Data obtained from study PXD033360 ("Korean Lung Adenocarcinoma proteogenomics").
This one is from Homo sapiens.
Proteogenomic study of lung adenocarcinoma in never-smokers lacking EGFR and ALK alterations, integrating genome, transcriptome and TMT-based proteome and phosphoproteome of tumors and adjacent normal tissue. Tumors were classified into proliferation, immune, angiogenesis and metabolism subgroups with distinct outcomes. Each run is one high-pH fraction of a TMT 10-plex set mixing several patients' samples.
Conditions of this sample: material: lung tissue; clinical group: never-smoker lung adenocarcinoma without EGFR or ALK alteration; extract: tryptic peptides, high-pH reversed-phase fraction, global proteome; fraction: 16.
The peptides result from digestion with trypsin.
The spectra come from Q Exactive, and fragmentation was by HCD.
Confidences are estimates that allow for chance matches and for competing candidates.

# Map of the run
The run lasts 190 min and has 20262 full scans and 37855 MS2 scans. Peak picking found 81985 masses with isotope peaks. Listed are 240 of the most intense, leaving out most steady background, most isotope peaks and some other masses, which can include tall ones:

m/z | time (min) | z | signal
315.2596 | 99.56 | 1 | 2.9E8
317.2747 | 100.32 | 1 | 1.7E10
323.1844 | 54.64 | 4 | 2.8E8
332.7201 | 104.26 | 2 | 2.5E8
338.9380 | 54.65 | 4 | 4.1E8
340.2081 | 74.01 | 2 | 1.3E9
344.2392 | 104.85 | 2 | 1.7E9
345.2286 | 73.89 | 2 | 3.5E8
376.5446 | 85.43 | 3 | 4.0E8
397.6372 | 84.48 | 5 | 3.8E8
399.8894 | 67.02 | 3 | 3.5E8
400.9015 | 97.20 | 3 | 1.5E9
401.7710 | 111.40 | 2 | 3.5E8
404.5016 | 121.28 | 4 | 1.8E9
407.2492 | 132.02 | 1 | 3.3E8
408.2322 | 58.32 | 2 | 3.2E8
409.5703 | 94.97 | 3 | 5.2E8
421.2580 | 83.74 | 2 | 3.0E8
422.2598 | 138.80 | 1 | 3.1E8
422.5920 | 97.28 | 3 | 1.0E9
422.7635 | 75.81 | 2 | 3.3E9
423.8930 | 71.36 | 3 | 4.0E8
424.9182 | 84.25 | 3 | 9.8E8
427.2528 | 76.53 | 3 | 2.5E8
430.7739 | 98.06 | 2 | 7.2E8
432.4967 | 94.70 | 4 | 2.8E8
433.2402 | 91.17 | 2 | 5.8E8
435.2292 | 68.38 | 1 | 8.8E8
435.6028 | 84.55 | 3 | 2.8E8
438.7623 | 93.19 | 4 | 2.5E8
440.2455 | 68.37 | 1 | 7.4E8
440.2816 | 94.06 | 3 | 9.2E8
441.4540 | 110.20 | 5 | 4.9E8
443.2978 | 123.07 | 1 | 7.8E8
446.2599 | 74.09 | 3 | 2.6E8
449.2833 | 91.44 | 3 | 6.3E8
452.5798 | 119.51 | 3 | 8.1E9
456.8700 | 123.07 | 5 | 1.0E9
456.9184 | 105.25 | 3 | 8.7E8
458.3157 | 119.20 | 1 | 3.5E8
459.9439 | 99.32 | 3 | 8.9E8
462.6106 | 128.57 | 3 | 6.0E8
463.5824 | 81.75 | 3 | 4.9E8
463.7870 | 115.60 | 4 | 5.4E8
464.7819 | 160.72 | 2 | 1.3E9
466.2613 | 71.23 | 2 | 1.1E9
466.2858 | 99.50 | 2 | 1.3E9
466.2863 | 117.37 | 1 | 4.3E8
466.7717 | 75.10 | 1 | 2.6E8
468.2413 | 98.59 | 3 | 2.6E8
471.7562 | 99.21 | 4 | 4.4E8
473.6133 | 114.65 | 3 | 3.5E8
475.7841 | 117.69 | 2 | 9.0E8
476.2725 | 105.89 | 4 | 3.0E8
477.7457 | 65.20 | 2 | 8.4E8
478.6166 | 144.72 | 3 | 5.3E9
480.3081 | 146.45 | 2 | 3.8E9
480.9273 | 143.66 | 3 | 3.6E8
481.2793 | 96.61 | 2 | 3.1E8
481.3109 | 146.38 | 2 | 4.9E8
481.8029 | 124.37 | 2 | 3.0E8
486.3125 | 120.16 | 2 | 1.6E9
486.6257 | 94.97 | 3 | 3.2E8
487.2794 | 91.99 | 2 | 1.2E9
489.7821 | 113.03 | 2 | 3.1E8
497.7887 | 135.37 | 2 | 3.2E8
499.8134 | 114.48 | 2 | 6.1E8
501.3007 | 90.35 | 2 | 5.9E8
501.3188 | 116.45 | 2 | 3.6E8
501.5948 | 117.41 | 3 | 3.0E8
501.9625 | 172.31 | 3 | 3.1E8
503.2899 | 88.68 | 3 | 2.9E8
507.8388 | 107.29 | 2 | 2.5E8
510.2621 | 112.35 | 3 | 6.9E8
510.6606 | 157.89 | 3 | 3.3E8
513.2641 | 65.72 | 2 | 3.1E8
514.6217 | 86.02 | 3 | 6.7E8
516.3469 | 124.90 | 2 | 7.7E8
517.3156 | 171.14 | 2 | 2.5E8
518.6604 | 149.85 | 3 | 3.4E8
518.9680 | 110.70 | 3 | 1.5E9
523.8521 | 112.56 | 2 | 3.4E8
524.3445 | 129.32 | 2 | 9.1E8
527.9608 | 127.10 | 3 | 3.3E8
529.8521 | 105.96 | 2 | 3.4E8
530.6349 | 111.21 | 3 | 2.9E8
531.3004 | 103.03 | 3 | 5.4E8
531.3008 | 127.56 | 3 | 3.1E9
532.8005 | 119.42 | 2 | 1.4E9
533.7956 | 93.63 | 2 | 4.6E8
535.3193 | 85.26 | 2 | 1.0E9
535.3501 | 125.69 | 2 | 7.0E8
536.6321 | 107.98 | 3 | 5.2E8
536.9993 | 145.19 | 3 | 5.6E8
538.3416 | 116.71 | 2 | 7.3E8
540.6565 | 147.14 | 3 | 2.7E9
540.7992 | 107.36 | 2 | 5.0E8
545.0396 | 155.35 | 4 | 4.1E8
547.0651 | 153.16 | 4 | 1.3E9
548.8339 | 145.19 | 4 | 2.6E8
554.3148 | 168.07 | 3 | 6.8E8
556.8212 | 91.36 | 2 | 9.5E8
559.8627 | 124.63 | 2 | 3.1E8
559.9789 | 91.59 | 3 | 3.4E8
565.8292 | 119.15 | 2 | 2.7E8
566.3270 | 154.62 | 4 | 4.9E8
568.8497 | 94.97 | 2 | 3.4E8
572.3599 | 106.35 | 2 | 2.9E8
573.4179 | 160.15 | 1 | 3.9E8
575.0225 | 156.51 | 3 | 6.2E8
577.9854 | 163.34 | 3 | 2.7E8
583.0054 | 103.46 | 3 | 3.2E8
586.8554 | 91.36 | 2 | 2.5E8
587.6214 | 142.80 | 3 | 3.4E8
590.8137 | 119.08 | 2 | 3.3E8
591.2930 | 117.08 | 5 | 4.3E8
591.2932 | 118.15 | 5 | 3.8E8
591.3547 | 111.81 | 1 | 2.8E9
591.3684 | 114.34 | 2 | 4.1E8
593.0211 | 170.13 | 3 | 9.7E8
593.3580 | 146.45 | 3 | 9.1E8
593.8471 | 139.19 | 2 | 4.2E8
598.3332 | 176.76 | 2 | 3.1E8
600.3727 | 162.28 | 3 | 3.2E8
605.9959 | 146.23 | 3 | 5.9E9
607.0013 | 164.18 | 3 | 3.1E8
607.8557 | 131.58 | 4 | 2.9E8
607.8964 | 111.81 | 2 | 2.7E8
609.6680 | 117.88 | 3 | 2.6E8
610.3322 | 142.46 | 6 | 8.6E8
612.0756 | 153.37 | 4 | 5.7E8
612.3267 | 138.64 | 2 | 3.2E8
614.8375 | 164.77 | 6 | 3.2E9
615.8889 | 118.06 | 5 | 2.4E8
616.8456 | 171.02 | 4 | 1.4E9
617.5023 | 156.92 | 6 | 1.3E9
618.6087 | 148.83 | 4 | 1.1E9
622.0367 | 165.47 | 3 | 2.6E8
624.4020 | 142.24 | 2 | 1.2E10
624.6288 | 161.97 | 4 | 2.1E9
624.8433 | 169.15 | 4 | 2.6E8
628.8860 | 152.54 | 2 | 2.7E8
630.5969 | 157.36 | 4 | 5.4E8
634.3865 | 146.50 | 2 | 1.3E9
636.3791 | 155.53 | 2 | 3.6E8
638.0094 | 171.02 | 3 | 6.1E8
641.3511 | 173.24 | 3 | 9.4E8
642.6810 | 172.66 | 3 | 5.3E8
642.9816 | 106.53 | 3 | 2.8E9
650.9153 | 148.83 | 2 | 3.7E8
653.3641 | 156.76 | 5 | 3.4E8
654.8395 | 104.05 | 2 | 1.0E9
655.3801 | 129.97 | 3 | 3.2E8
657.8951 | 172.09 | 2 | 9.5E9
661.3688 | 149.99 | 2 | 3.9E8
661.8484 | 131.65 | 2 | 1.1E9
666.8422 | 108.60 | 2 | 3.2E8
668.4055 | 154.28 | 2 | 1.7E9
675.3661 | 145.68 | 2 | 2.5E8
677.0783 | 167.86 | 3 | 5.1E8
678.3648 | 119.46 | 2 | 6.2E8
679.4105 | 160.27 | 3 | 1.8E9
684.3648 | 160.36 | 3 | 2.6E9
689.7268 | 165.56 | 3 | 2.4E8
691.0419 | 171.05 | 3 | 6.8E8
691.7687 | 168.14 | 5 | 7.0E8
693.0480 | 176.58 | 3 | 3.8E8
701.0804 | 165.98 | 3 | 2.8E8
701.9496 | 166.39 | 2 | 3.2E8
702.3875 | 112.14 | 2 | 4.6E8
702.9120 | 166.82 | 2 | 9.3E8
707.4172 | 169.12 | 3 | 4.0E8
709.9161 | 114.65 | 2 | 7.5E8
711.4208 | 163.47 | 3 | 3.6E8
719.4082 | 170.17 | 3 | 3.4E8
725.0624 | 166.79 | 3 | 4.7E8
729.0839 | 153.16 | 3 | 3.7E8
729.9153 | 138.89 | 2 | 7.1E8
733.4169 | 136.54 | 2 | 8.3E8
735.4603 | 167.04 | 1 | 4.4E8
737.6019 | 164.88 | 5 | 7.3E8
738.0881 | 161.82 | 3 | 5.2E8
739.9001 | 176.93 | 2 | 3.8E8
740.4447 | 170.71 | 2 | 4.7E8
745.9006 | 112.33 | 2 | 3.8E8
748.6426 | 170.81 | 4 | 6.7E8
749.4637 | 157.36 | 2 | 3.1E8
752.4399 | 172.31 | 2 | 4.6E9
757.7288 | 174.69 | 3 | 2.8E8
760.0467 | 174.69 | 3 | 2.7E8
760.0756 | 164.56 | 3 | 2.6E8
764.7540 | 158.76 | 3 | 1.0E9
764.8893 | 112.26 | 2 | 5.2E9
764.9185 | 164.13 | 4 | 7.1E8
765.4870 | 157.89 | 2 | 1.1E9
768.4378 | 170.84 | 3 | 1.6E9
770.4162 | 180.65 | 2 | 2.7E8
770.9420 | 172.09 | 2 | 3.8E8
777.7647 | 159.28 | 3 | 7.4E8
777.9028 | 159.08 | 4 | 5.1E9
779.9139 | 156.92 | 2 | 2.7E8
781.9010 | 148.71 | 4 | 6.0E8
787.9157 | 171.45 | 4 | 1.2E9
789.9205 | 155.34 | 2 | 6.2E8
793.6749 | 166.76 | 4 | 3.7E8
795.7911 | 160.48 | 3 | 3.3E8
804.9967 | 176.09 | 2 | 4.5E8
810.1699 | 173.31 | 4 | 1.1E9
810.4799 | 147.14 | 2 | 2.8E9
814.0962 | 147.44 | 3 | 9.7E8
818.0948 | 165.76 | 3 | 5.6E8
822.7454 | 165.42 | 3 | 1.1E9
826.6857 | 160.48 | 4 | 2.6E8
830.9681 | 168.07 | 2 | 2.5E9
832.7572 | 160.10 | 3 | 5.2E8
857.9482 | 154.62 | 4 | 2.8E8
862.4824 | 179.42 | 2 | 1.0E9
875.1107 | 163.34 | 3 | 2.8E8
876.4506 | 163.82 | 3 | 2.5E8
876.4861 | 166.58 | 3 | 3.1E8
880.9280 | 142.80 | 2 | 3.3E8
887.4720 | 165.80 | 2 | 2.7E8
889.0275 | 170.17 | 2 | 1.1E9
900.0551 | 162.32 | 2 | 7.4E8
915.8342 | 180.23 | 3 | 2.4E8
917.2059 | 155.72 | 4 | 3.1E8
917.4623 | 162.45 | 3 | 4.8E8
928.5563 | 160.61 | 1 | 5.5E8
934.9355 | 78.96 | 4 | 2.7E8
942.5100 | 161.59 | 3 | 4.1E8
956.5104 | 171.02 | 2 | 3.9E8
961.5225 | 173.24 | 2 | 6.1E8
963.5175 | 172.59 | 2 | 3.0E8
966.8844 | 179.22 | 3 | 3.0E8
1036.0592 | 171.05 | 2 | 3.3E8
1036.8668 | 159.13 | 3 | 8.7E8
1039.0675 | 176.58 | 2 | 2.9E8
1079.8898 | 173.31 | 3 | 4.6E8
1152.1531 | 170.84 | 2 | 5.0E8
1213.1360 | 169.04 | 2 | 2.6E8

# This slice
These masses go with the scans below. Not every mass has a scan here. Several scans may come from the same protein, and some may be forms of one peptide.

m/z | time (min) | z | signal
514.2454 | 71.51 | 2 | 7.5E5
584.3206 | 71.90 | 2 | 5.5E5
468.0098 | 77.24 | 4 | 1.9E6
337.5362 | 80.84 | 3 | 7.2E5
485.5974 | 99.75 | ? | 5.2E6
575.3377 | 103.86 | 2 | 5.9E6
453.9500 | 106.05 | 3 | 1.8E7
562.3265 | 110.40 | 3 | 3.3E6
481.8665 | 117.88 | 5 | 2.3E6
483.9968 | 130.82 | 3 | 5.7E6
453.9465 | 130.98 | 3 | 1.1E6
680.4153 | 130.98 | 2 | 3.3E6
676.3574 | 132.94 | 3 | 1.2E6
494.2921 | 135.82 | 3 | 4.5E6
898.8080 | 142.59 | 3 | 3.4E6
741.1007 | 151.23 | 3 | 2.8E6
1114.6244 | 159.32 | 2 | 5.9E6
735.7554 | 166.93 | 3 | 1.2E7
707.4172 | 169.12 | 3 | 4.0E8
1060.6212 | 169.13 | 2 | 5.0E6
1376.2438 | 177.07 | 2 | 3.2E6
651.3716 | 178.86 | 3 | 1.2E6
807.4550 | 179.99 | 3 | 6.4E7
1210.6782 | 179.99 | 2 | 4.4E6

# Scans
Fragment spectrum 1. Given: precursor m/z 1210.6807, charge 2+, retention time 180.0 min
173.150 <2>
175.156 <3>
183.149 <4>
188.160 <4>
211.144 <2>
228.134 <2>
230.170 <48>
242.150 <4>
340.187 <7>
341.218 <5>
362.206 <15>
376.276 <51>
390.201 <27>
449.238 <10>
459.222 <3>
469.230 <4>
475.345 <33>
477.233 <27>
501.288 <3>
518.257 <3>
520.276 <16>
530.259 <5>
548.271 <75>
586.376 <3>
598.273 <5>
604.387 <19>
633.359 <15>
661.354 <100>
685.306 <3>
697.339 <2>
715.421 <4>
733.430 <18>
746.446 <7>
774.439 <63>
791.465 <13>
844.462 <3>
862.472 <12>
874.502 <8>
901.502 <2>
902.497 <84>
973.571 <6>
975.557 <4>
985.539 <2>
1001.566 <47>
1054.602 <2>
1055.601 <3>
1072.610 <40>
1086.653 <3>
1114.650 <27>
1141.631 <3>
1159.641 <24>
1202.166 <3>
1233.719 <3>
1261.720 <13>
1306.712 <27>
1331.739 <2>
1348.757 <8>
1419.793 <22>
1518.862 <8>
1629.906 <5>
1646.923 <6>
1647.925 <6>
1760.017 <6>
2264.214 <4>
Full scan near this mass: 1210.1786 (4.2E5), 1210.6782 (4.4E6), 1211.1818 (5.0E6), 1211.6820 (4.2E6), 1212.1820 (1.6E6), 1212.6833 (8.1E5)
Assigned peaks:
mz,ion
183.149,internal-PL-CO
211.144,internal-PL
228.134,internal-QV
230.170,intact tag
242.150,internal-LQ
340.187,internal-PLE
341.218,internal-LQV
362.206,a1
376.276,y1
390.201,b1
449.238,a2
459.222,b2-H2O
469.230,internal-PLEE
475.345,y2
477.233,b2
520.276,a3
530.259,b3-H2O
548.271,b3
586.376,y3-H2O
598.273,internal-PLEEE
604.387,y3
633.359,a4
661.354,b4
697.339,internal-PLEEEV
715.421,y4-H2O
733.430,y4
746.446,a5
774.439,b5
844.462,y5-H2O
862.472,y5
874.502,a6
902.497,b6
973.571,a7
975.557,y6
1001.566,b7
1054.602,y7-H2O
1072.610,y7
1086.653,a8
1114.650,b8
1141.631,y8-H2O
1159.641,y8
1202.166,parent-NH3^2
1233.719,a9
1261.720,b9
1306.712,y9
1348.757,b10
1419.793,y10
1518.862,y11
1629.906,y12-NH3
1646.923,y12
1647.925,y12 M+1
1760.017,y13
Peptide call: (+229.16)-C(+57.02)SALLQVIFSPLEEEVK(+229.16) (0.99)

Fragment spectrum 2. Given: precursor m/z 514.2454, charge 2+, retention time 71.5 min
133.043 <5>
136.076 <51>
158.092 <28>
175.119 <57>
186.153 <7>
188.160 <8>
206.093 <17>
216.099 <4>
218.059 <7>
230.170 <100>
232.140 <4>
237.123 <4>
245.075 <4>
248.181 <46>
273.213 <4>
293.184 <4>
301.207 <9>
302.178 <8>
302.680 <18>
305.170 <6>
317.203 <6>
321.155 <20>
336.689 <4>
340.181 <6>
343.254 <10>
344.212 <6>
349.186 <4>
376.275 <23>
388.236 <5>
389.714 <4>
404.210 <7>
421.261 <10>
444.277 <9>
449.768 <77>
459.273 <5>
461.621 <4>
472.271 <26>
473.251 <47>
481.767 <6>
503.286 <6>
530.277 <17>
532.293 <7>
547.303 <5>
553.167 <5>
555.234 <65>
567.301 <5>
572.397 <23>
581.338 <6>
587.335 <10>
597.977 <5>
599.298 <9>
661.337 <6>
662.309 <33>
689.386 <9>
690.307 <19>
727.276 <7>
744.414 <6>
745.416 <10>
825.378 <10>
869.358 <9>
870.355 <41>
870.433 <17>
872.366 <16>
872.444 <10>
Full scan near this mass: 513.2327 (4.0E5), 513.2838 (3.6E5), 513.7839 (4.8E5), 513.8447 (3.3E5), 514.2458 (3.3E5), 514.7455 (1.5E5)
Assigned peaks:
mz,ion
133.043,imm C(cam)
136.076,imm Y
158.092,y1-NH3
175.119,y1
230.170,intact tag
273.213,a1
301.207,b1
321.155,y2-NH3
473.251,b3
530.277,b4
555.234,y4
662.309,a5
690.307,b5
727.276,y6
Peptide call: (+229.16)-AGDGC(+57.02)YR (0.90)

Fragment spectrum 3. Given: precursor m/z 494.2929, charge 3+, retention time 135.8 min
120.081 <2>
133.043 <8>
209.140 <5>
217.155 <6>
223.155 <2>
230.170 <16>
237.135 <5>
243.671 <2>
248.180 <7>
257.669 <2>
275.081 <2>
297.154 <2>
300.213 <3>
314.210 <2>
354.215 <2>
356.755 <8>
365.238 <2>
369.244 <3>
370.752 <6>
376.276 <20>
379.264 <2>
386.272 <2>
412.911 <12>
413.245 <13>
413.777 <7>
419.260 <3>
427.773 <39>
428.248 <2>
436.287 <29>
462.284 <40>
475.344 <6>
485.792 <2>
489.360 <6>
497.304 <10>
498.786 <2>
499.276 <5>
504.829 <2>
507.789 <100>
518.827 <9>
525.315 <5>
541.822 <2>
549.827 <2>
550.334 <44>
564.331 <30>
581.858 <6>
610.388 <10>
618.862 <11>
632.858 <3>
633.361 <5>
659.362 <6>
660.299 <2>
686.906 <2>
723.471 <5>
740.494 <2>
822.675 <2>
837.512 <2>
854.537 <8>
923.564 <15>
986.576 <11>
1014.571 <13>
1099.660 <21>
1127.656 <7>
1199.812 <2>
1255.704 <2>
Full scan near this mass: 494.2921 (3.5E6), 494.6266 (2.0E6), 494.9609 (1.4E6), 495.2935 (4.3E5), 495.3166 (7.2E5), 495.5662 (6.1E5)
Assigned peaks:
mz,ion
133.043,imm C(cam)
209.140,internal-HV-CO
217.155,y2
230.170,intact tag
237.135,internal-HV
257.669,b2^2
275.081,internal-NC(+57.02)
314.210,b3^2
354.215,y3
370.752,b4^2
386.272,b1
419.260,b5-NH3^2
427.773,b5^2
497.304,b2-NH3
498.786,b6-H2O^2
499.276,b6-NH3^2
507.789,b6^2
564.331,b7^2
610.388,b3-NH3
632.858,b8^2
723.471,b4-NH3
740.494,b4
837.512,b5-NH3
854.537,b5
986.576,a6
1014.571,b6
1099.660,a7
1127.656,b7
Peptide call: (+229.16)-RQLLNC(+57.02)LHVV (0.99)

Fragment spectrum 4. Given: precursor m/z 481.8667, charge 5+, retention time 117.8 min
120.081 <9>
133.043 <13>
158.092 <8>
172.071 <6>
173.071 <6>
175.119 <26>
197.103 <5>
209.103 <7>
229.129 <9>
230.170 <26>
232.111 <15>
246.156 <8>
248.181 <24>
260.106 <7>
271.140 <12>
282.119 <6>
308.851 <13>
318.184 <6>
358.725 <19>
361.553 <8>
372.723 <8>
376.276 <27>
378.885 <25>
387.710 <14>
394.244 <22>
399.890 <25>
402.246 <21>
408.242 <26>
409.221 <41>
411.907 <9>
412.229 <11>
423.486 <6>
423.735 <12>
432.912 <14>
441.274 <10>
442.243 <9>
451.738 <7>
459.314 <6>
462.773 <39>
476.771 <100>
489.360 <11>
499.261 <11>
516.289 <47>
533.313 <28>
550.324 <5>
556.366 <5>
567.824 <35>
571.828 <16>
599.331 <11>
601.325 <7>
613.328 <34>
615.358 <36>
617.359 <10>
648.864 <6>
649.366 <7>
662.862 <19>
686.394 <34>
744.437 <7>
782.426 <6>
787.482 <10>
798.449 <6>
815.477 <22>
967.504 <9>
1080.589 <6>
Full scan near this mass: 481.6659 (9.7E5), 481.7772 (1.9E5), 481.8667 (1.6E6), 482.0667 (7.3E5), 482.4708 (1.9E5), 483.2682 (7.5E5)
Assigned peaks:
mz,ion
133.043,imm C(cam)
158.092,y1-NH3
172.071,internal-NG
175.119,y1
209.103,internal-AH
229.129,y2-NH3
230.170,intact tag
232.111,internal-C(+57.02)V-CO
246.156,y2
260.106,internal-C(+57.02)V
271.140,internal-VNG
282.119,internal-GSH
318.184,b6^3
372.723,b4^2
402.246,y4
408.242,b5^2
409.221,b8^3
412.229,y8^2
442.243,b9^3
476.771,b6^2
499.261,y5-NH3
516.289,y5
533.313,b7^2
613.328,b8^2
615.358,y6
662.862,b9^2
686.394,y7
744.437,b4
782.426,b12-H2O^2
787.482,a5
798.449,b5-NH3
815.477,b5
967.504,y10
1080.589,y11
Peptide call: (+229.16)-RINMAHLC(+57.02)VIGSHAVNGVAR selected as M+1 (0.99)

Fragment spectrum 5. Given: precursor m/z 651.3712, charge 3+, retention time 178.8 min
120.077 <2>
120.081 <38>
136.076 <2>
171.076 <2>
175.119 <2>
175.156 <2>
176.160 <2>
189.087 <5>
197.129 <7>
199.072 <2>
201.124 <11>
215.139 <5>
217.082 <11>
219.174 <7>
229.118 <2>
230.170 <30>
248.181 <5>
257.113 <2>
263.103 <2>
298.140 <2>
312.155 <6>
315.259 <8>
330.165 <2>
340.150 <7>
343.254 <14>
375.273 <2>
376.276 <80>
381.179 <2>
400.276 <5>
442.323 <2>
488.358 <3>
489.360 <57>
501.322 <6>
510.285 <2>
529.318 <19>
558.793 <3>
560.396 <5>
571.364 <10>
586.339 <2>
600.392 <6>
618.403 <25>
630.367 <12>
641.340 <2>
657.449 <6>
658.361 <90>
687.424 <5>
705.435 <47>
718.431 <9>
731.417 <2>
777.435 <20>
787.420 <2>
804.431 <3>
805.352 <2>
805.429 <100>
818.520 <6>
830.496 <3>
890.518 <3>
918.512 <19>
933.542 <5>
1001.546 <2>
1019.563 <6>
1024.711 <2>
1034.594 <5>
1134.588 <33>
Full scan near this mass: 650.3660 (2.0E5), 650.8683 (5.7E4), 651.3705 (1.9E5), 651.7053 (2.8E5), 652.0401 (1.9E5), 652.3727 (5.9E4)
Assigned peaks:
mz,ion
120.081,imm F
189.087,internal-TD-CO
197.129,internal-LT-H2O
199.072,internal-TD-H2O
201.124,internal-LS
215.139,internal-LT
217.082,internal-TD
229.118,internal-DL
230.170,intact tag
312.155,internal-LTD-H2O
315.259,a1
330.165,internal-LTD
343.254,b1
376.276,y1
400.276,b2
489.360,y2
501.322,a3
529.318,b3
600.392,y3-H2O
618.403,y3
630.367,a4
658.361,b4
687.424,y4-H2O
705.435,y4
777.435,a5
787.420,b5-H2O
805.429,b5
818.520,y5
890.518,a6
918.512,b6
933.542,y6
1001.546,b7-H2O
1019.563,b7
1034.594,y7
1134.588,b8
Peptide call: (+229.16)-IGEEFLTDLSQ(+0.98)LK(+229.16) (0.99)

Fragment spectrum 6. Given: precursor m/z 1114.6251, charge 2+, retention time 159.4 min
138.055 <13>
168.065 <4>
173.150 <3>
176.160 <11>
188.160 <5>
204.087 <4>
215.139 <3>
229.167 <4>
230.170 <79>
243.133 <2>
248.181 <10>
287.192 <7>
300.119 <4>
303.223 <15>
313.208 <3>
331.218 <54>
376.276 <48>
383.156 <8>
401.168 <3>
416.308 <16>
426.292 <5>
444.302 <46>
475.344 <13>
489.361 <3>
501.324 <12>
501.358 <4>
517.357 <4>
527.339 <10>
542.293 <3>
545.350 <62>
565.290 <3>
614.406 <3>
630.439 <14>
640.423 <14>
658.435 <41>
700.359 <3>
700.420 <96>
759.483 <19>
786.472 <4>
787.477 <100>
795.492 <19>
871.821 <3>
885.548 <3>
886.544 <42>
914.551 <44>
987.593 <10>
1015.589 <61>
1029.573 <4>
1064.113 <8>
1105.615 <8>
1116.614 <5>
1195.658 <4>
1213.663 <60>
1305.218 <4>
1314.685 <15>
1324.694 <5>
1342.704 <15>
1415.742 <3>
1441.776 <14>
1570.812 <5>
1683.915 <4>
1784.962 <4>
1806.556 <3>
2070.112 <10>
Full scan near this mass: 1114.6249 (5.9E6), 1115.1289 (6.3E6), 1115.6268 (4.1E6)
Assigned peaks:
mz,ion
215.139,internal-IT
230.170,intact tag
243.133,internal-LE
300.119,internal-PSD
303.223,a1
331.218,b1
376.276,y1
401.168,internal-PSDT
416.308,a2
426.292,b2-H2O
444.302,b2
475.344,y2
517.357,a3
527.339,b3-H2O
545.350,b3
630.439,a4
640.423,b4-H2O
658.435,b4
700.420,y4
759.483,a5
787.477,b5
795.492,y5-H2O
886.544,b6
914.551,y6
987.593,a7
1015.589,b7
1029.573,y7
1105.615,parent-H2O^2
1116.614,y8
1195.658,y9-H2O
1213.663,y9
1324.694,y10-H2O
1342.704,y10
1415.742,b11
1441.776,y11
1570.812,y12
1683.915,y13
1784.962,y14
Peptide call: (+229.16)-TITLEVEPSDTIE(-18.01)NVK(+229.16) (0.90)

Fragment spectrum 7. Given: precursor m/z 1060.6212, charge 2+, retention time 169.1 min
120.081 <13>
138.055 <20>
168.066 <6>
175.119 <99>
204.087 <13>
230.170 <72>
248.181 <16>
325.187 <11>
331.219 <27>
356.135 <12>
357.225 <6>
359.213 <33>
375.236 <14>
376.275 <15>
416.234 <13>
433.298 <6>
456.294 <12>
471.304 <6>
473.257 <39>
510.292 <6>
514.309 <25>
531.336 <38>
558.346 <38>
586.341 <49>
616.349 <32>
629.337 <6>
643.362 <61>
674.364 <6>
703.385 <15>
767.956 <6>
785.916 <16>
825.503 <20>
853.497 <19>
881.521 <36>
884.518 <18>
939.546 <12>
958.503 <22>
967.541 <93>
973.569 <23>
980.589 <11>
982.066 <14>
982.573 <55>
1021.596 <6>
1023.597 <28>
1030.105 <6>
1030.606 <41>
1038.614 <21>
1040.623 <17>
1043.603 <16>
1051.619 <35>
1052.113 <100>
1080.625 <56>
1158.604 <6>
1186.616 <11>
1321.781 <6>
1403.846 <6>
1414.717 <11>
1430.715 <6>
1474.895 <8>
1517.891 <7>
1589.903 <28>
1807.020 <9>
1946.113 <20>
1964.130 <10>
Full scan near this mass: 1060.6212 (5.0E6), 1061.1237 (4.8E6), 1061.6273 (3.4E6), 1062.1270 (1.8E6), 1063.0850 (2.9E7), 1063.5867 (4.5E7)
Assigned peaks:
mz,ion
175.119,y1
230.170,intact tag
325.187,internal-PLN
331.219,y2
357.225,internal-VTR
359.213,b1
416.234,b2
473.257,b3
510.292,internal-PLLAD
514.309,y4-NH3
531.336,y4
558.346,a4
586.341,b4
629.337,y5-NH3
643.362,b5
767.956,y14^2
825.503,a7
853.497,b7
881.521,y17^2
939.546,a8
967.541,b8
973.569,b17^2
1023.597,y9-NH3
1040.623,y9
1051.619,parent-H2O^2
1052.113,parent-NH3^2
1080.625,b9
1403.846,b12
1474.895,b13
1517.891,y14-NH3
1589.903,b14
1946.113,b17
Peptide call: (+229.16)-EGGLGPLNIPLLADVTRR (0.99)

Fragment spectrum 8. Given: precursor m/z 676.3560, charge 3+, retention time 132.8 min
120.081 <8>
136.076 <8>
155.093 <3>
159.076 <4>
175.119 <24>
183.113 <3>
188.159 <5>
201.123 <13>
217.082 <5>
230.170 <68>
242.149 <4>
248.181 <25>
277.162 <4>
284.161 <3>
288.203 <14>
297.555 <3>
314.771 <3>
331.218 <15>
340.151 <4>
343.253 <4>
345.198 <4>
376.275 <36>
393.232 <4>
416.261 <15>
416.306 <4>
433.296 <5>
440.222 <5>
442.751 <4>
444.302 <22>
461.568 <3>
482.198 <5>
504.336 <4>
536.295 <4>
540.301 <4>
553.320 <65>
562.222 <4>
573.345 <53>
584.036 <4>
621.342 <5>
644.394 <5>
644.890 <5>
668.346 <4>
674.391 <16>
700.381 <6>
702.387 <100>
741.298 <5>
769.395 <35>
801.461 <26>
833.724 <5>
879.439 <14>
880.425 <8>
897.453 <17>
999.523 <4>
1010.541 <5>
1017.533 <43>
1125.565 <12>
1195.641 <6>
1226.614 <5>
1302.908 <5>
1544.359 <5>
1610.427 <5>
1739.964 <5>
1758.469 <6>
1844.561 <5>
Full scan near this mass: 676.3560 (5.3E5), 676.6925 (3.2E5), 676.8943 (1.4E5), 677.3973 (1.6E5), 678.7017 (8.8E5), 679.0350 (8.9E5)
Assigned peaks:
mz,ion
175.119,y1
183.113,internal-VT-H2O
201.123,internal-VT
217.082,internal-TD
230.170,intact tag
242.149,internal-LQ
277.162,y4^2
288.203,y2
331.218,b1
416.261,y3
416.306,a2
440.222,y7-H2O^2
444.302,b2
482.198,internal-QTDH
536.295,y4-NH3
553.320,y4
573.345,b3
668.346,y5
674.391,a4
702.387,b4
769.395,y6
801.461,b5
879.439,y7-H2O
880.425,y7-NH3
897.453,y7
999.523,b7-H2O
1010.541,y8
1017.533,b7
1125.565,y9
1226.614,y10
Peptide call: (+229.16)-TIEEVTDLQTDHQLR (0.99)

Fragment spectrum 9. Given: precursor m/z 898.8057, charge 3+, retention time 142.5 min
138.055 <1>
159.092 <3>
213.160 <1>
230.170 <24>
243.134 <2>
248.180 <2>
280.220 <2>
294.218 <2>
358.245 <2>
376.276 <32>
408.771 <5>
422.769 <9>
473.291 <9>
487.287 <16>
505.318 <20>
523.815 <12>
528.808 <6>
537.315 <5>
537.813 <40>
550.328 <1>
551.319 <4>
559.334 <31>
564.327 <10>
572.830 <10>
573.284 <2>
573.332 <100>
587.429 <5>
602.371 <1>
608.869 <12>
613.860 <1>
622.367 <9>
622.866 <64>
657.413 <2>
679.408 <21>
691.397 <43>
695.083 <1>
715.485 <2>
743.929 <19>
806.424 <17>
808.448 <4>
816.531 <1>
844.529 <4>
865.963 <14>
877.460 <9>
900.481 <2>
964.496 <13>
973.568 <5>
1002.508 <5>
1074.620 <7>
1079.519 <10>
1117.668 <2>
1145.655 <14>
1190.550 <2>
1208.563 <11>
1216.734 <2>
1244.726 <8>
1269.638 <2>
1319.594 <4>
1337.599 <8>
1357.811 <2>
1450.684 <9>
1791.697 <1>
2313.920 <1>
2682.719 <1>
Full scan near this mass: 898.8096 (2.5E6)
Assigned peaks:
mz,ion
159.092,imm W
213.160,internal-VL
230.170,intact tag
243.134,internal-LE
294.218,b1^2
358.245,b2^2
376.276,y1
422.769,b3^2
487.287,b4^2
505.318,y2
528.808,b5-H2O^2
537.813,b5^2
564.327,b6-H2O^2
573.332,b6^2
587.429,b1
613.860,b7-H2O^2
622.866,b7^2
679.408,b8^2
691.397,y3
715.485,b2
743.929,b9^2
806.424,y4
808.448,b10^2
816.531,a3
844.529,b3
865.963,b11^2
877.460,y5
900.481,b12-H2O^2
964.496,y6
973.568,b4
1002.508,b14^2
1074.620,b5
1079.519,y7
1117.668,a6
1145.655,b6
1190.550,y8-H2O
1208.563,y8
1216.734,a7
1244.726,b7
1319.594,y9-H2O
1337.599,y9
1357.811,b8
1450.684,y10
Peptide call: (+229.16)-K(+229.16)QEETAVLEEDSADWEK(+229.16) (0.99)

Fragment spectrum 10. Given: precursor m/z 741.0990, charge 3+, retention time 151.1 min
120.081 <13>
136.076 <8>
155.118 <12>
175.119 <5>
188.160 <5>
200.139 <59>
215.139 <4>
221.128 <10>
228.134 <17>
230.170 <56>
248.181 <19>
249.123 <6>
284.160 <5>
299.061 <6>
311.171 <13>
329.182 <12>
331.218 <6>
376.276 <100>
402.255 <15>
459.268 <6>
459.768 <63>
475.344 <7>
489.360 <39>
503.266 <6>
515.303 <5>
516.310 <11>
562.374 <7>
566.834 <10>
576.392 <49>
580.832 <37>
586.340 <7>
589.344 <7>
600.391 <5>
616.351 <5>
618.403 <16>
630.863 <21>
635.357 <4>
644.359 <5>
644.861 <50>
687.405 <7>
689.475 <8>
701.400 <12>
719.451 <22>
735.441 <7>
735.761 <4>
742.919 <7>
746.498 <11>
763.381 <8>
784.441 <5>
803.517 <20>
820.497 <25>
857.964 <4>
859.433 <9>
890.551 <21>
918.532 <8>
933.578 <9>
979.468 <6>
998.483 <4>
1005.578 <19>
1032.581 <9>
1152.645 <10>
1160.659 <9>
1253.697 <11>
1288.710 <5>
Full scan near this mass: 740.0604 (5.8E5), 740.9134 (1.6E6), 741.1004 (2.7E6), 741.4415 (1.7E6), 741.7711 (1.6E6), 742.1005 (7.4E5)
Assigned peaks:
mz,ion
215.139,internal-LT
230.170,intact tag
331.218,b1
376.276,y1
402.255,b3^2
459.768,b4^2
489.360,y2
516.310,b5^2
580.832,b6^2
600.391,y3-H2O
618.403,y3
644.861,b7^2
701.400,b8^2
719.451,y4
742.919,b9-H2O^2
820.497,y5
857.964,b11-H2O^2
918.532,b4
933.578,y6
1160.659,b6
1288.710,b7
Peptide call: (+229.16)-TK(+229.16)DDLEQLTTEIK(+229.16) (0.99)

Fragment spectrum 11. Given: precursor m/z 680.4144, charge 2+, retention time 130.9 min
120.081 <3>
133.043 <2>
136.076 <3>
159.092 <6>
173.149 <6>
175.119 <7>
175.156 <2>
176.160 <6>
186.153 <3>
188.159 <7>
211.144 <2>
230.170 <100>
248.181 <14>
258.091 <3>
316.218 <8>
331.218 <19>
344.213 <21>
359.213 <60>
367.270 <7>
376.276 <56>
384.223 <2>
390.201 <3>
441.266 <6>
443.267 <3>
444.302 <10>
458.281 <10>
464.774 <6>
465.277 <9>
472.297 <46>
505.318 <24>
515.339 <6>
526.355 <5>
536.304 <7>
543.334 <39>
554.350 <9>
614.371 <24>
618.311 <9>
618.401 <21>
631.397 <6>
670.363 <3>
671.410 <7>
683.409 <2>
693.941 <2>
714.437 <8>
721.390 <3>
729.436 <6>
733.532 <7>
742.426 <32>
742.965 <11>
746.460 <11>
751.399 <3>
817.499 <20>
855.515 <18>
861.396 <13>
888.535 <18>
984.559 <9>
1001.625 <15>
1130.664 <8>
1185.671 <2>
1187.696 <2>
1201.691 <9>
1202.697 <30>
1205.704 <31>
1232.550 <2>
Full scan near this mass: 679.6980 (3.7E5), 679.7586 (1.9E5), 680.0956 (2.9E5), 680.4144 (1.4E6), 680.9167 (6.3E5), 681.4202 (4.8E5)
Assigned peaks:
mz,ion
230.170,intact tag
331.218,a1
359.213,b1
376.276,y1
384.223,internal-LAAQ
444.302,a2
472.297,b2
505.318,y2
515.339,a3
543.334,b3
614.371,b4
618.401,y3
671.410,parent-H2O^2
714.437,a5
729.436,y4-NH3
742.426,b5
746.460,y4
817.499,y5
855.515,b6
888.535,y6
984.559,b7
1001.625,y7
Peptide call: (+229.16)-ELAAQLEK(+229.16) (0.99)

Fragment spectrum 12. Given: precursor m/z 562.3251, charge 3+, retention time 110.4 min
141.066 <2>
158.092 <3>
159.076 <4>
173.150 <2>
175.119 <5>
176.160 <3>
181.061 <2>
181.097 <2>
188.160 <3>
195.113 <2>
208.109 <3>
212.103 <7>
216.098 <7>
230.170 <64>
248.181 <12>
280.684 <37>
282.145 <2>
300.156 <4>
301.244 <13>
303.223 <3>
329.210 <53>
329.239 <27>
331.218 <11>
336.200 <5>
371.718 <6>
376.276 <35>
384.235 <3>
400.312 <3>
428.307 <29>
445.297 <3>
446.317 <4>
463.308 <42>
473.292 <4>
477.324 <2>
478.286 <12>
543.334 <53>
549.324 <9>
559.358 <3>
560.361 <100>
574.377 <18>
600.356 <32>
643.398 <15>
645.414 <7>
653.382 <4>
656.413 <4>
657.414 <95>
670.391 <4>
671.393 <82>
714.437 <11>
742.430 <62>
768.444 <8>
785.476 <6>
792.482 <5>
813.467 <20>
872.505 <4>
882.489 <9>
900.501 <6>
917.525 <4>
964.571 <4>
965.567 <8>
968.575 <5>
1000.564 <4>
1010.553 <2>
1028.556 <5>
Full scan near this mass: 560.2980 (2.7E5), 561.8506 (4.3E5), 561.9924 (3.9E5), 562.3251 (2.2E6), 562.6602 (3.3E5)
Assigned peaks:
mz,ion
141.066,internal-AS-H2O
159.076,internal-AS
195.113,internal-PP
216.098,internal-SQ
230.170,intact tag
280.684,y3^2
282.145,internal-PPS
301.244,a1
329.210,y4^2
329.239,b1
376.276,y1
384.235,y5-H2O^2
400.312,a2
428.307,b2
445.297,y2-H2O
463.308,y2
543.334,b3
560.361,y3
600.356,b4
643.398,a5
653.382,b5-H2O
657.414,y4
671.393,b5
714.437,a6
742.430,b6
768.444,y5-NH3
785.476,y5
813.467,b7
872.505,y6
882.489,b8-H2O
900.501,b8
1000.564,a9
1010.553,b9-H2O
1028.556,b9
Peptide call: (+229.16)-VVN(+0.98)GAAASQPPSK(+229.16) (0.99)

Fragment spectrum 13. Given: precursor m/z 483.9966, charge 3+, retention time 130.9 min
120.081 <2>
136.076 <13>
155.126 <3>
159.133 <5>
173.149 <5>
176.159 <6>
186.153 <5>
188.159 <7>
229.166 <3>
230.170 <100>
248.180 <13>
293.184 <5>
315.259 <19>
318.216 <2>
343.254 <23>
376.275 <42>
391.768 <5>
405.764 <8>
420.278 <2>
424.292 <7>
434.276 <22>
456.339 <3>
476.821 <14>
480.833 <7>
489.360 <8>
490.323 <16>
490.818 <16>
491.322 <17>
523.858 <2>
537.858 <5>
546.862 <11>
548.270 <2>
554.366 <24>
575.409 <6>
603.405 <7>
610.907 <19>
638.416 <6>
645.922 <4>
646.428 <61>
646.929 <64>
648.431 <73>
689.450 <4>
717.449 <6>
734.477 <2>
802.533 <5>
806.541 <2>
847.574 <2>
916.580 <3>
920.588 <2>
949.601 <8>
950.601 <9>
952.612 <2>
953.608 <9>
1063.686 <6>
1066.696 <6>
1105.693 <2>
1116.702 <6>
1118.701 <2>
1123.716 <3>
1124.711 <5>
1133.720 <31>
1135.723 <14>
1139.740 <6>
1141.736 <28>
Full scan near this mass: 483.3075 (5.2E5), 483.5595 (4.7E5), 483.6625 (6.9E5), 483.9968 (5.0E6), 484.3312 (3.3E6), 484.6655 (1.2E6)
Assigned peaks:
mz,ion
120.081,imm F
230.170,intact tag
315.259,a1
343.254,b1
376.275,y1
424.292,y4^2
480.833,y5^2
490.323,b2
537.858,b6^2
554.366,y6^2
575.409,a3
603.405,b3
689.450,a5
717.449,b5
847.574,y4
Peptide call: (+229.16)-LFIGGK(+229.16)K(+229.16) (0.99)

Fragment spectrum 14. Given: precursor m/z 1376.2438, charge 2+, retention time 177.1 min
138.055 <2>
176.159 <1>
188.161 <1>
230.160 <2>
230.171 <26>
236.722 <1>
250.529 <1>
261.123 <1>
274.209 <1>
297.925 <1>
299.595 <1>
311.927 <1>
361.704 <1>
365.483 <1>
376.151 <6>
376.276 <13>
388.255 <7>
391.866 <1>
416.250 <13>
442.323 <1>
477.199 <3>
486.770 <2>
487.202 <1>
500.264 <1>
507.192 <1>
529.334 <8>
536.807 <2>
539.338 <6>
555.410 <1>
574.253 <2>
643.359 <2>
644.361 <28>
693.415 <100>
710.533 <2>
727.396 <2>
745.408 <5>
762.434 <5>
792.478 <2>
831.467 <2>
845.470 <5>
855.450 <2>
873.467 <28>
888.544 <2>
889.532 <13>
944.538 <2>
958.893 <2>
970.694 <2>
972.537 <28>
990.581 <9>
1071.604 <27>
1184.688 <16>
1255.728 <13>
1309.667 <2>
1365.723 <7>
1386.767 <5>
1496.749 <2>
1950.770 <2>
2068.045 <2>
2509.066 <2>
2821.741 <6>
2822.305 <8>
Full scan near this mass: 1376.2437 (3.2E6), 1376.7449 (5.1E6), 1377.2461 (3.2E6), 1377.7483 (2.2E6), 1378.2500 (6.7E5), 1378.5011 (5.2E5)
Assigned peaks:
mz,ion
230.171,intact tag
261.123,internal-PY
376.151,internal-PYD
376.276,y1
388.255,a1
416.250,b1
477.199,internal-PYDT
507.192,internal-MPYD
529.334,b2
539.338,y2
574.253,internal-PYDTP
644.361,b3
693.415,y4
727.396,b4-H2O
745.408,b4
792.478,y5
845.470,a5
855.450,b5-H2O
873.467,b5
889.532,y6
944.538,a6
972.537,b6
990.581,y7
1071.604,b7
1184.688,b8
1255.728,b9
1365.723,y10
1386.767,b10
Peptide call: (+229.16)-WLDTQVVLAMPYDTPVPGYK(+229.16) (0.99)

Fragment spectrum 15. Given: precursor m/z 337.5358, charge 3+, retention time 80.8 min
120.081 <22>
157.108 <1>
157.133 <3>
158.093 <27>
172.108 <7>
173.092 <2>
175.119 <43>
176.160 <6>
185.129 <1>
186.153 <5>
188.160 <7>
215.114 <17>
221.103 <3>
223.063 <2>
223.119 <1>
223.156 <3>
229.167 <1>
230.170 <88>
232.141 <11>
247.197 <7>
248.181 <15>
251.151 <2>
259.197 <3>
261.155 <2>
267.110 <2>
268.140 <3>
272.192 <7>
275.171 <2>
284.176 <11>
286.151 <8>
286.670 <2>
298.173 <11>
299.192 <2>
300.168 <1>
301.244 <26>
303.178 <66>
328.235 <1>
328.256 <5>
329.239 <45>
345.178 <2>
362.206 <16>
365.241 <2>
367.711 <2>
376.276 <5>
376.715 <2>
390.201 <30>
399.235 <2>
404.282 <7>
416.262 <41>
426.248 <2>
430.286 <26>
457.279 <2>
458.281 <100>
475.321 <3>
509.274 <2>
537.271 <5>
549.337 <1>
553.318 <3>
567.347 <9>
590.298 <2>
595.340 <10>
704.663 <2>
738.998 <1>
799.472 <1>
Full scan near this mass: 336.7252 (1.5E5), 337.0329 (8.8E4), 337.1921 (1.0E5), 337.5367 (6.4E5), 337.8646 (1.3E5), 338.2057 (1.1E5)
Assigned peaks:
mz,ion
157.108,y1-H2O
157.133,internal-LA-CO
158.093,y1-NH3
175.119,y1
185.129,internal-LA
215.114,y2-NH3
223.156,internal-HL-CO
230.170,intact tag
232.141,y2
251.151,internal-HL
267.110,internal-EH
286.151,y3-NH3
298.173,b3^2
301.244,a1
303.178,y3
329.239,b1
399.235,y4-NH3
416.262,y4
430.286,a2
458.281,b2
553.318,y5
567.347,a3
595.340,b3
Peptide call: (+229.16)-VEHLAGR (0.99)

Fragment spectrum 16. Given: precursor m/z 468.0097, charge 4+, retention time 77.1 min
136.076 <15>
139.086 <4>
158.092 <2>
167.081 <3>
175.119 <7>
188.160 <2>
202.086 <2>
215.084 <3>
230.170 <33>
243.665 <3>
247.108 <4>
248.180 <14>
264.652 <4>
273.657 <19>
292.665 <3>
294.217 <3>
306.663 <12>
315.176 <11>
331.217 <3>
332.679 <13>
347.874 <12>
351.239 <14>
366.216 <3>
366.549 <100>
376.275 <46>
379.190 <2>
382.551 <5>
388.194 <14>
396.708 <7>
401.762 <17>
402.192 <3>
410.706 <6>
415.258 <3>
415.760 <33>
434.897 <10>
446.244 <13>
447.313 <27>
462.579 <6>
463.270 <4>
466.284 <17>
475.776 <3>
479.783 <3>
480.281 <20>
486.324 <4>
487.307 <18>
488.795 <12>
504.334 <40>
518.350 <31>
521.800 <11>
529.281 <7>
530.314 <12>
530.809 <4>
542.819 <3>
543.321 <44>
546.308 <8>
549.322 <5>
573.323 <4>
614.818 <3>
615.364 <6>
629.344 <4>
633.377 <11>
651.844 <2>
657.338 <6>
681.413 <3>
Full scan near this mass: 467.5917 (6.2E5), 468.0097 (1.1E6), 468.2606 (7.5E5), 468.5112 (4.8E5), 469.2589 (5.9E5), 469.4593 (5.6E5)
Assigned peaks:
mz,ion
230.170,intact tag
294.217,b1^2
351.239,b2^2
376.275,y1
415.760,b3^2
486.324,y2-H2O
487.307,y2-NH3
504.334,y2
615.364,y3-H2O
633.377,y3
Peptide call: (+229.16)-K(+229.16)NEQM(+15.99)MEQK(+229.16) (0.55); or (+229.16)-K(+229.16)NEQMM(+15.99)EQK(+229.16) (0.40)

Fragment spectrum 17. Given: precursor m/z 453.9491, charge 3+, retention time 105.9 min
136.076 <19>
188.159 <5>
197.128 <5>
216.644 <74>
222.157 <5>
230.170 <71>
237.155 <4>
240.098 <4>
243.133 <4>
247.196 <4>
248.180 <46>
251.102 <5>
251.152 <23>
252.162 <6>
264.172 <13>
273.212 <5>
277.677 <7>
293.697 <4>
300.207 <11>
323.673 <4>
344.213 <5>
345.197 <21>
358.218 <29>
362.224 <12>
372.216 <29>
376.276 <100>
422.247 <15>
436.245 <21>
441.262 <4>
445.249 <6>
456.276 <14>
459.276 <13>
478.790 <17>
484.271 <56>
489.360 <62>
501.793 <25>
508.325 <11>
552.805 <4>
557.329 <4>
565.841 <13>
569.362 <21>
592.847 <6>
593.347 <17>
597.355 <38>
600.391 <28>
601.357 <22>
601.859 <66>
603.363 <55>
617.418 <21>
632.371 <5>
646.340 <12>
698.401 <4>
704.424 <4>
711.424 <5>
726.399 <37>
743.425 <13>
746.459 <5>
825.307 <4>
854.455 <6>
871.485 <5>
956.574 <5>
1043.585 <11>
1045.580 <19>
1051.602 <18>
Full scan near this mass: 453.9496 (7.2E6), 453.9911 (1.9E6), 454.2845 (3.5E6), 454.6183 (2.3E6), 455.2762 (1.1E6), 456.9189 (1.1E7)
Assigned peaks:
mz,ion
230.170,intact tag
251.152,b2^2
345.197,b1
372.216,b4^2
376.276,y1
436.245,b5^2
484.271,b2-NH3
489.360,y2
508.325,y6^2
597.355,b3-NH3
600.391,y3-NH3
617.418,y3
726.399,b4-NH3
743.425,b4
746.459,y4
854.455,b5-NH3
871.485,b5
Peptide call: (+229.16)-DRLEQLK(+229.16) (0.99)

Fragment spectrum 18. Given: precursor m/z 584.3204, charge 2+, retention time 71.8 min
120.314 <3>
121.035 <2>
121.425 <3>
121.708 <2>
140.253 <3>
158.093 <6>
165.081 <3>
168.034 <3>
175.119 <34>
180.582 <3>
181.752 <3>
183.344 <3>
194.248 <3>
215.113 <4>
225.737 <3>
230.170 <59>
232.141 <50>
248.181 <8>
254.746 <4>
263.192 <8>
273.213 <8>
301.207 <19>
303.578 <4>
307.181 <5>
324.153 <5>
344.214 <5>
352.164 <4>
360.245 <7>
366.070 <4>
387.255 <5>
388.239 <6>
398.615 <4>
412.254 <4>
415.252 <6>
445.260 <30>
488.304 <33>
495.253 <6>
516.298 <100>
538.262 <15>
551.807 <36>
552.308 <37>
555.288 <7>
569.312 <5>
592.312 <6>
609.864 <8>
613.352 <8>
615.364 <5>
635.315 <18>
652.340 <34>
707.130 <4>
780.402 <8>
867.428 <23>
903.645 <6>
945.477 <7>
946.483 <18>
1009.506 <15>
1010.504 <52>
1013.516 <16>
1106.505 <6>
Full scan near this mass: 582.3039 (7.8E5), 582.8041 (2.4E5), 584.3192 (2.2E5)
Assigned peaks:
mz,ion
158.093,y1-NH3
175.119,y1
215.113,y2-NH3
230.170,intact tag
232.141,y2
273.213,a1
301.207,b1
324.153,internal-PPE
360.245,a2
388.239,b2
445.260,b3
488.304,a4
516.298,b4
538.262,y5-NH3
555.288,y5
613.352,b5
635.315,y6-NH3
652.340,y6
780.402,y8
867.428,y9
Peptide call: (+229.16)-ASGAPPPEGR (0.99)

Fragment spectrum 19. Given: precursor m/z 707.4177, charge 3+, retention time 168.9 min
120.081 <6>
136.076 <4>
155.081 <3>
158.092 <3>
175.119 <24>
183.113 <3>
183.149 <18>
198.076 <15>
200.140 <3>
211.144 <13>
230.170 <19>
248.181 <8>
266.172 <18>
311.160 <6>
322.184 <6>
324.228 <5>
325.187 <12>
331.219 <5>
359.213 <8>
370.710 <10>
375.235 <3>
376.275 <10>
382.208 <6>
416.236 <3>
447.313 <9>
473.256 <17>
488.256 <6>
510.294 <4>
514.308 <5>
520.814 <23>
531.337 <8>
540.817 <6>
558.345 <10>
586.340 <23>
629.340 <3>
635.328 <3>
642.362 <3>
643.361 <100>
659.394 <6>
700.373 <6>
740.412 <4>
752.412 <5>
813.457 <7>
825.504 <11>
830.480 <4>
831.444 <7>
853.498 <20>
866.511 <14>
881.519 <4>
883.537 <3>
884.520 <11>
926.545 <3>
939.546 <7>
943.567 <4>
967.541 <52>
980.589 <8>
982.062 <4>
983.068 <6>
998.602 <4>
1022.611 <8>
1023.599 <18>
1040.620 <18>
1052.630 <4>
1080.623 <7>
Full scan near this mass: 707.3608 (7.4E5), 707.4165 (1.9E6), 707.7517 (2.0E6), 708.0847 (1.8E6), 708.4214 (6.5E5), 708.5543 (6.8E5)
The same neutral mass as scan 7, in a different charge state and at about the same time. Recurring here: that scan's b7, b8, b9, y1, y2, y4, y9 and y17^2.
Assigned peaks:
mz,ion
155.081,internal-GP
158.092,y1-NH3
175.119,y1
183.149,internal-PL-CO
211.144,internal-PL
230.170,intact tag
266.172,y4^2
324.228,internal-IPL
325.187,internal-PLN
331.219,y2
359.213,b1
382.208,internal-GPLN
416.236,b2
473.256,b3
510.294,internal-PLLAD
514.308,y4-NH3
520.814,y9^2
531.337,y4
558.345,a4
586.340,b4
629.340,y5-NH3
643.361,b5
700.373,y6-NH3
740.412,b6
813.457,y7-NH3
825.504,a7
830.480,y7
853.498,b7
881.519,y17^2
926.545,y8-NH3
939.546,a8
943.567,y8
967.541,b8
1022.611,y9-H2O
1023.599,y9-NH3
1040.620,y9
1052.630,a9
1080.623,b9
Peptide call: (+229.16)-EGGLGPLNIPLLADVTRR (0.99)

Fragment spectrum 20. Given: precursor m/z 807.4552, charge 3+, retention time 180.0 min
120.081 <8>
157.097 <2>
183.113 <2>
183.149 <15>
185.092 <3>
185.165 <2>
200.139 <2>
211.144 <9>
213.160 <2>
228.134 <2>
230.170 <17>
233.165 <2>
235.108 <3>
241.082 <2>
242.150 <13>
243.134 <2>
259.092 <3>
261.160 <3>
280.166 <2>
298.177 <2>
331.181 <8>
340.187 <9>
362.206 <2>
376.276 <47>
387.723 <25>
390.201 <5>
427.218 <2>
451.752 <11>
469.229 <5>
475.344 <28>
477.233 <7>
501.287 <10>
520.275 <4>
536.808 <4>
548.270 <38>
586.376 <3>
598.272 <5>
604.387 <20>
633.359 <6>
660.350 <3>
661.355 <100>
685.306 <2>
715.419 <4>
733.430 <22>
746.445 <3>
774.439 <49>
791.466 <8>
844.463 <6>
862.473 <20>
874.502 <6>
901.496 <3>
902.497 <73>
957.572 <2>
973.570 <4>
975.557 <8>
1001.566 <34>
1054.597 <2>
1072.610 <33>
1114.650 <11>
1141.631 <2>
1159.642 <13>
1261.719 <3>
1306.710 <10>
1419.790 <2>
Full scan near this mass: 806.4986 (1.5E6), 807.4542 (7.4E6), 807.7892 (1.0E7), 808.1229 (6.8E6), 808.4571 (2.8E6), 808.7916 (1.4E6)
Same neutral mass as scan 1, at another charge and at about the same time. The peaks in common include scan 1's y3, y4, y5, y6, y7, y8, y9 and y10.
Assigned peaks:
mz,ion
120.081,imm F
157.097,internal-SP-CO
183.149,internal-PL-CO
185.092,internal-SP
185.165,internal-VI-CO
200.139,internal-QV-CO
211.144,internal-PL
213.160,internal-VI
228.134,internal-QV
230.170,intact tag
233.165,internal-IF-CO
235.108,internal-FS
241.082,internal-EE-H2O
242.150,internal-LQ
243.134,internal-LE
259.092,internal-EE
261.160,internal-IF
280.166,internal-SPL-H2O
298.177,internal-SPL
340.187,internal-PLE
362.206,a1
376.276,y1
390.201,b1
427.218,internal-SPLE
469.229,internal-PLEE
475.344,y2
477.233,b2
520.275,a3
536.808,y7^2
548.270,b3
586.376,y3-H2O
598.272,internal-PLEEE
604.387,y3
633.359,a4
661.355,b4
715.419,y4-H2O
733.430,y4
746.445,a5
774.439,b5
844.463,y5-H2O
862.473,y5
874.502,a6
902.497,b6
973.570,a7
975.557,y6
1001.566,b7
1054.597,y7-H2O
1072.610,y7
1114.650,b8
1141.631,y8-H2O
1159.642,y8
1261.719,b9
1306.710,y9
1419.790,y10
Peptide call: (+229.16)-C(+57.02)SALLQVIFSPLEEEVK(+229.16) (0.99)

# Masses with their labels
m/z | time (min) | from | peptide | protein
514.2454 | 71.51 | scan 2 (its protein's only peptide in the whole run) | (+229.16)-AGDGC(+57.02)YR | ST7 (rests on one peptide)
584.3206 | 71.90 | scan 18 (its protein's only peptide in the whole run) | (+229.16)-ASGAPPPEGR | TPRN (rests on one peptide)
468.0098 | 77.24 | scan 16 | (+229.16)-K(+229.16)NEQM(+15.99)MEQK(+229.16) (site uncertain) | GBP1
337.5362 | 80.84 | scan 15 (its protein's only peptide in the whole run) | (+229.16)-VEHLAGR | ALS2 (rests on one peptide)
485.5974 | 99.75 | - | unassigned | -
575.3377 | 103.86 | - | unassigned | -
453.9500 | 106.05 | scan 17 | (+229.16)-DRLEQLK(+229.16) | STX3
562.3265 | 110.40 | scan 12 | (+229.16)-VVN(+0.98)GAAASQPPSK(+229.16) | SF3B1
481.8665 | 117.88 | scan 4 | (+229.16)-RINMAHLC(+57.02)VIGSHAVNGVAR selected as M+1 | PYGB
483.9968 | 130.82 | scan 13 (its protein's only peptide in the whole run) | (+229.16)-LFIGGK(+229.16)K(+229.16) | UGCG (rests on one peptide)
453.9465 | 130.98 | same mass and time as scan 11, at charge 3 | (+229.16)-ELAAQLEK(+229.16) | GBP1
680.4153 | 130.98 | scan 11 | (+229.16)-ELAAQLEK(+229.16) | GBP1
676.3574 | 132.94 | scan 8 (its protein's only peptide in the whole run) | (+229.16)-TIEEVTDLQTDHQLR | CFAP418 (rests on one peptide)
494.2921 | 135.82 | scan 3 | (+229.16)-RQLLNC(+57.02)LHVV | PYGB
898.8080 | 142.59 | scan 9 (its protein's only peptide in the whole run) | (+229.16)-K(+229.16)QEETAVLEEDSADWEK(+229.16) | SYAP1 (rests on one peptide)
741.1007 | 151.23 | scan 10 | (+229.16)-TK(+229.16)DDLEQLTTEIK(+229.16) | STX3
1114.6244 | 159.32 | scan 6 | (+229.16)-TITLEVEPSDTIE(-18.01)NVK(+229.16) | RPS27A (or a close relative)
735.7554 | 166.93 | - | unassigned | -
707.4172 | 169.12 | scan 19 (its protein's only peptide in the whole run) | (+229.16)-EGGLGPLNIPLLADVTRR | PRDX2 (rests on one peptide)
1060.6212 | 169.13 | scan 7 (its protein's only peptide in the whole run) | (+229.16)-EGGLGPLNIPLLADVTRR | PRDX2 (rests on one peptide)
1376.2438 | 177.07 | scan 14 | (+229.16)-WLDTQVVLAMPYDTPVPGYK(+229.16) | PYGB
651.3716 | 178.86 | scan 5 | (+229.16)-IGEEFLTDLSQ(+0.98)LK(+229.16) | PYGB
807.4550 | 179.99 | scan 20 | (+229.16)-C(+57.02)SALLQVIFSPLEEEVK(+229.16) | GBP1 (or a close relative)
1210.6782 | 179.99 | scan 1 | (+229.16)-C(+57.02)SALLQVIFSPLEEEVK(+229.16) | GBP1 (or a close relative)

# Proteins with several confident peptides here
- Scans 1, 11, 16 and 20: 3 peptides of Guanylate-binding protein 1 (GBP1, P32455). These scans cover residues 383-390, 407-423 and 512-520 of its 592 residues. 1 of the peptides could also come from a close relative.
- Scans 3, 4, 5 and 14: 4 peptides of Glycogen phosphorylase, brain form (PYGB, P11216). These scans cover residues 216-235, 439-458, 508-520 and 576-585 of its 843 residues.
- Scans 10 and 17: 2 peptides of Syntaxin-3 (STX3, Q13277). These scans cover residues 3-9 and 73-85 of its 289 residues.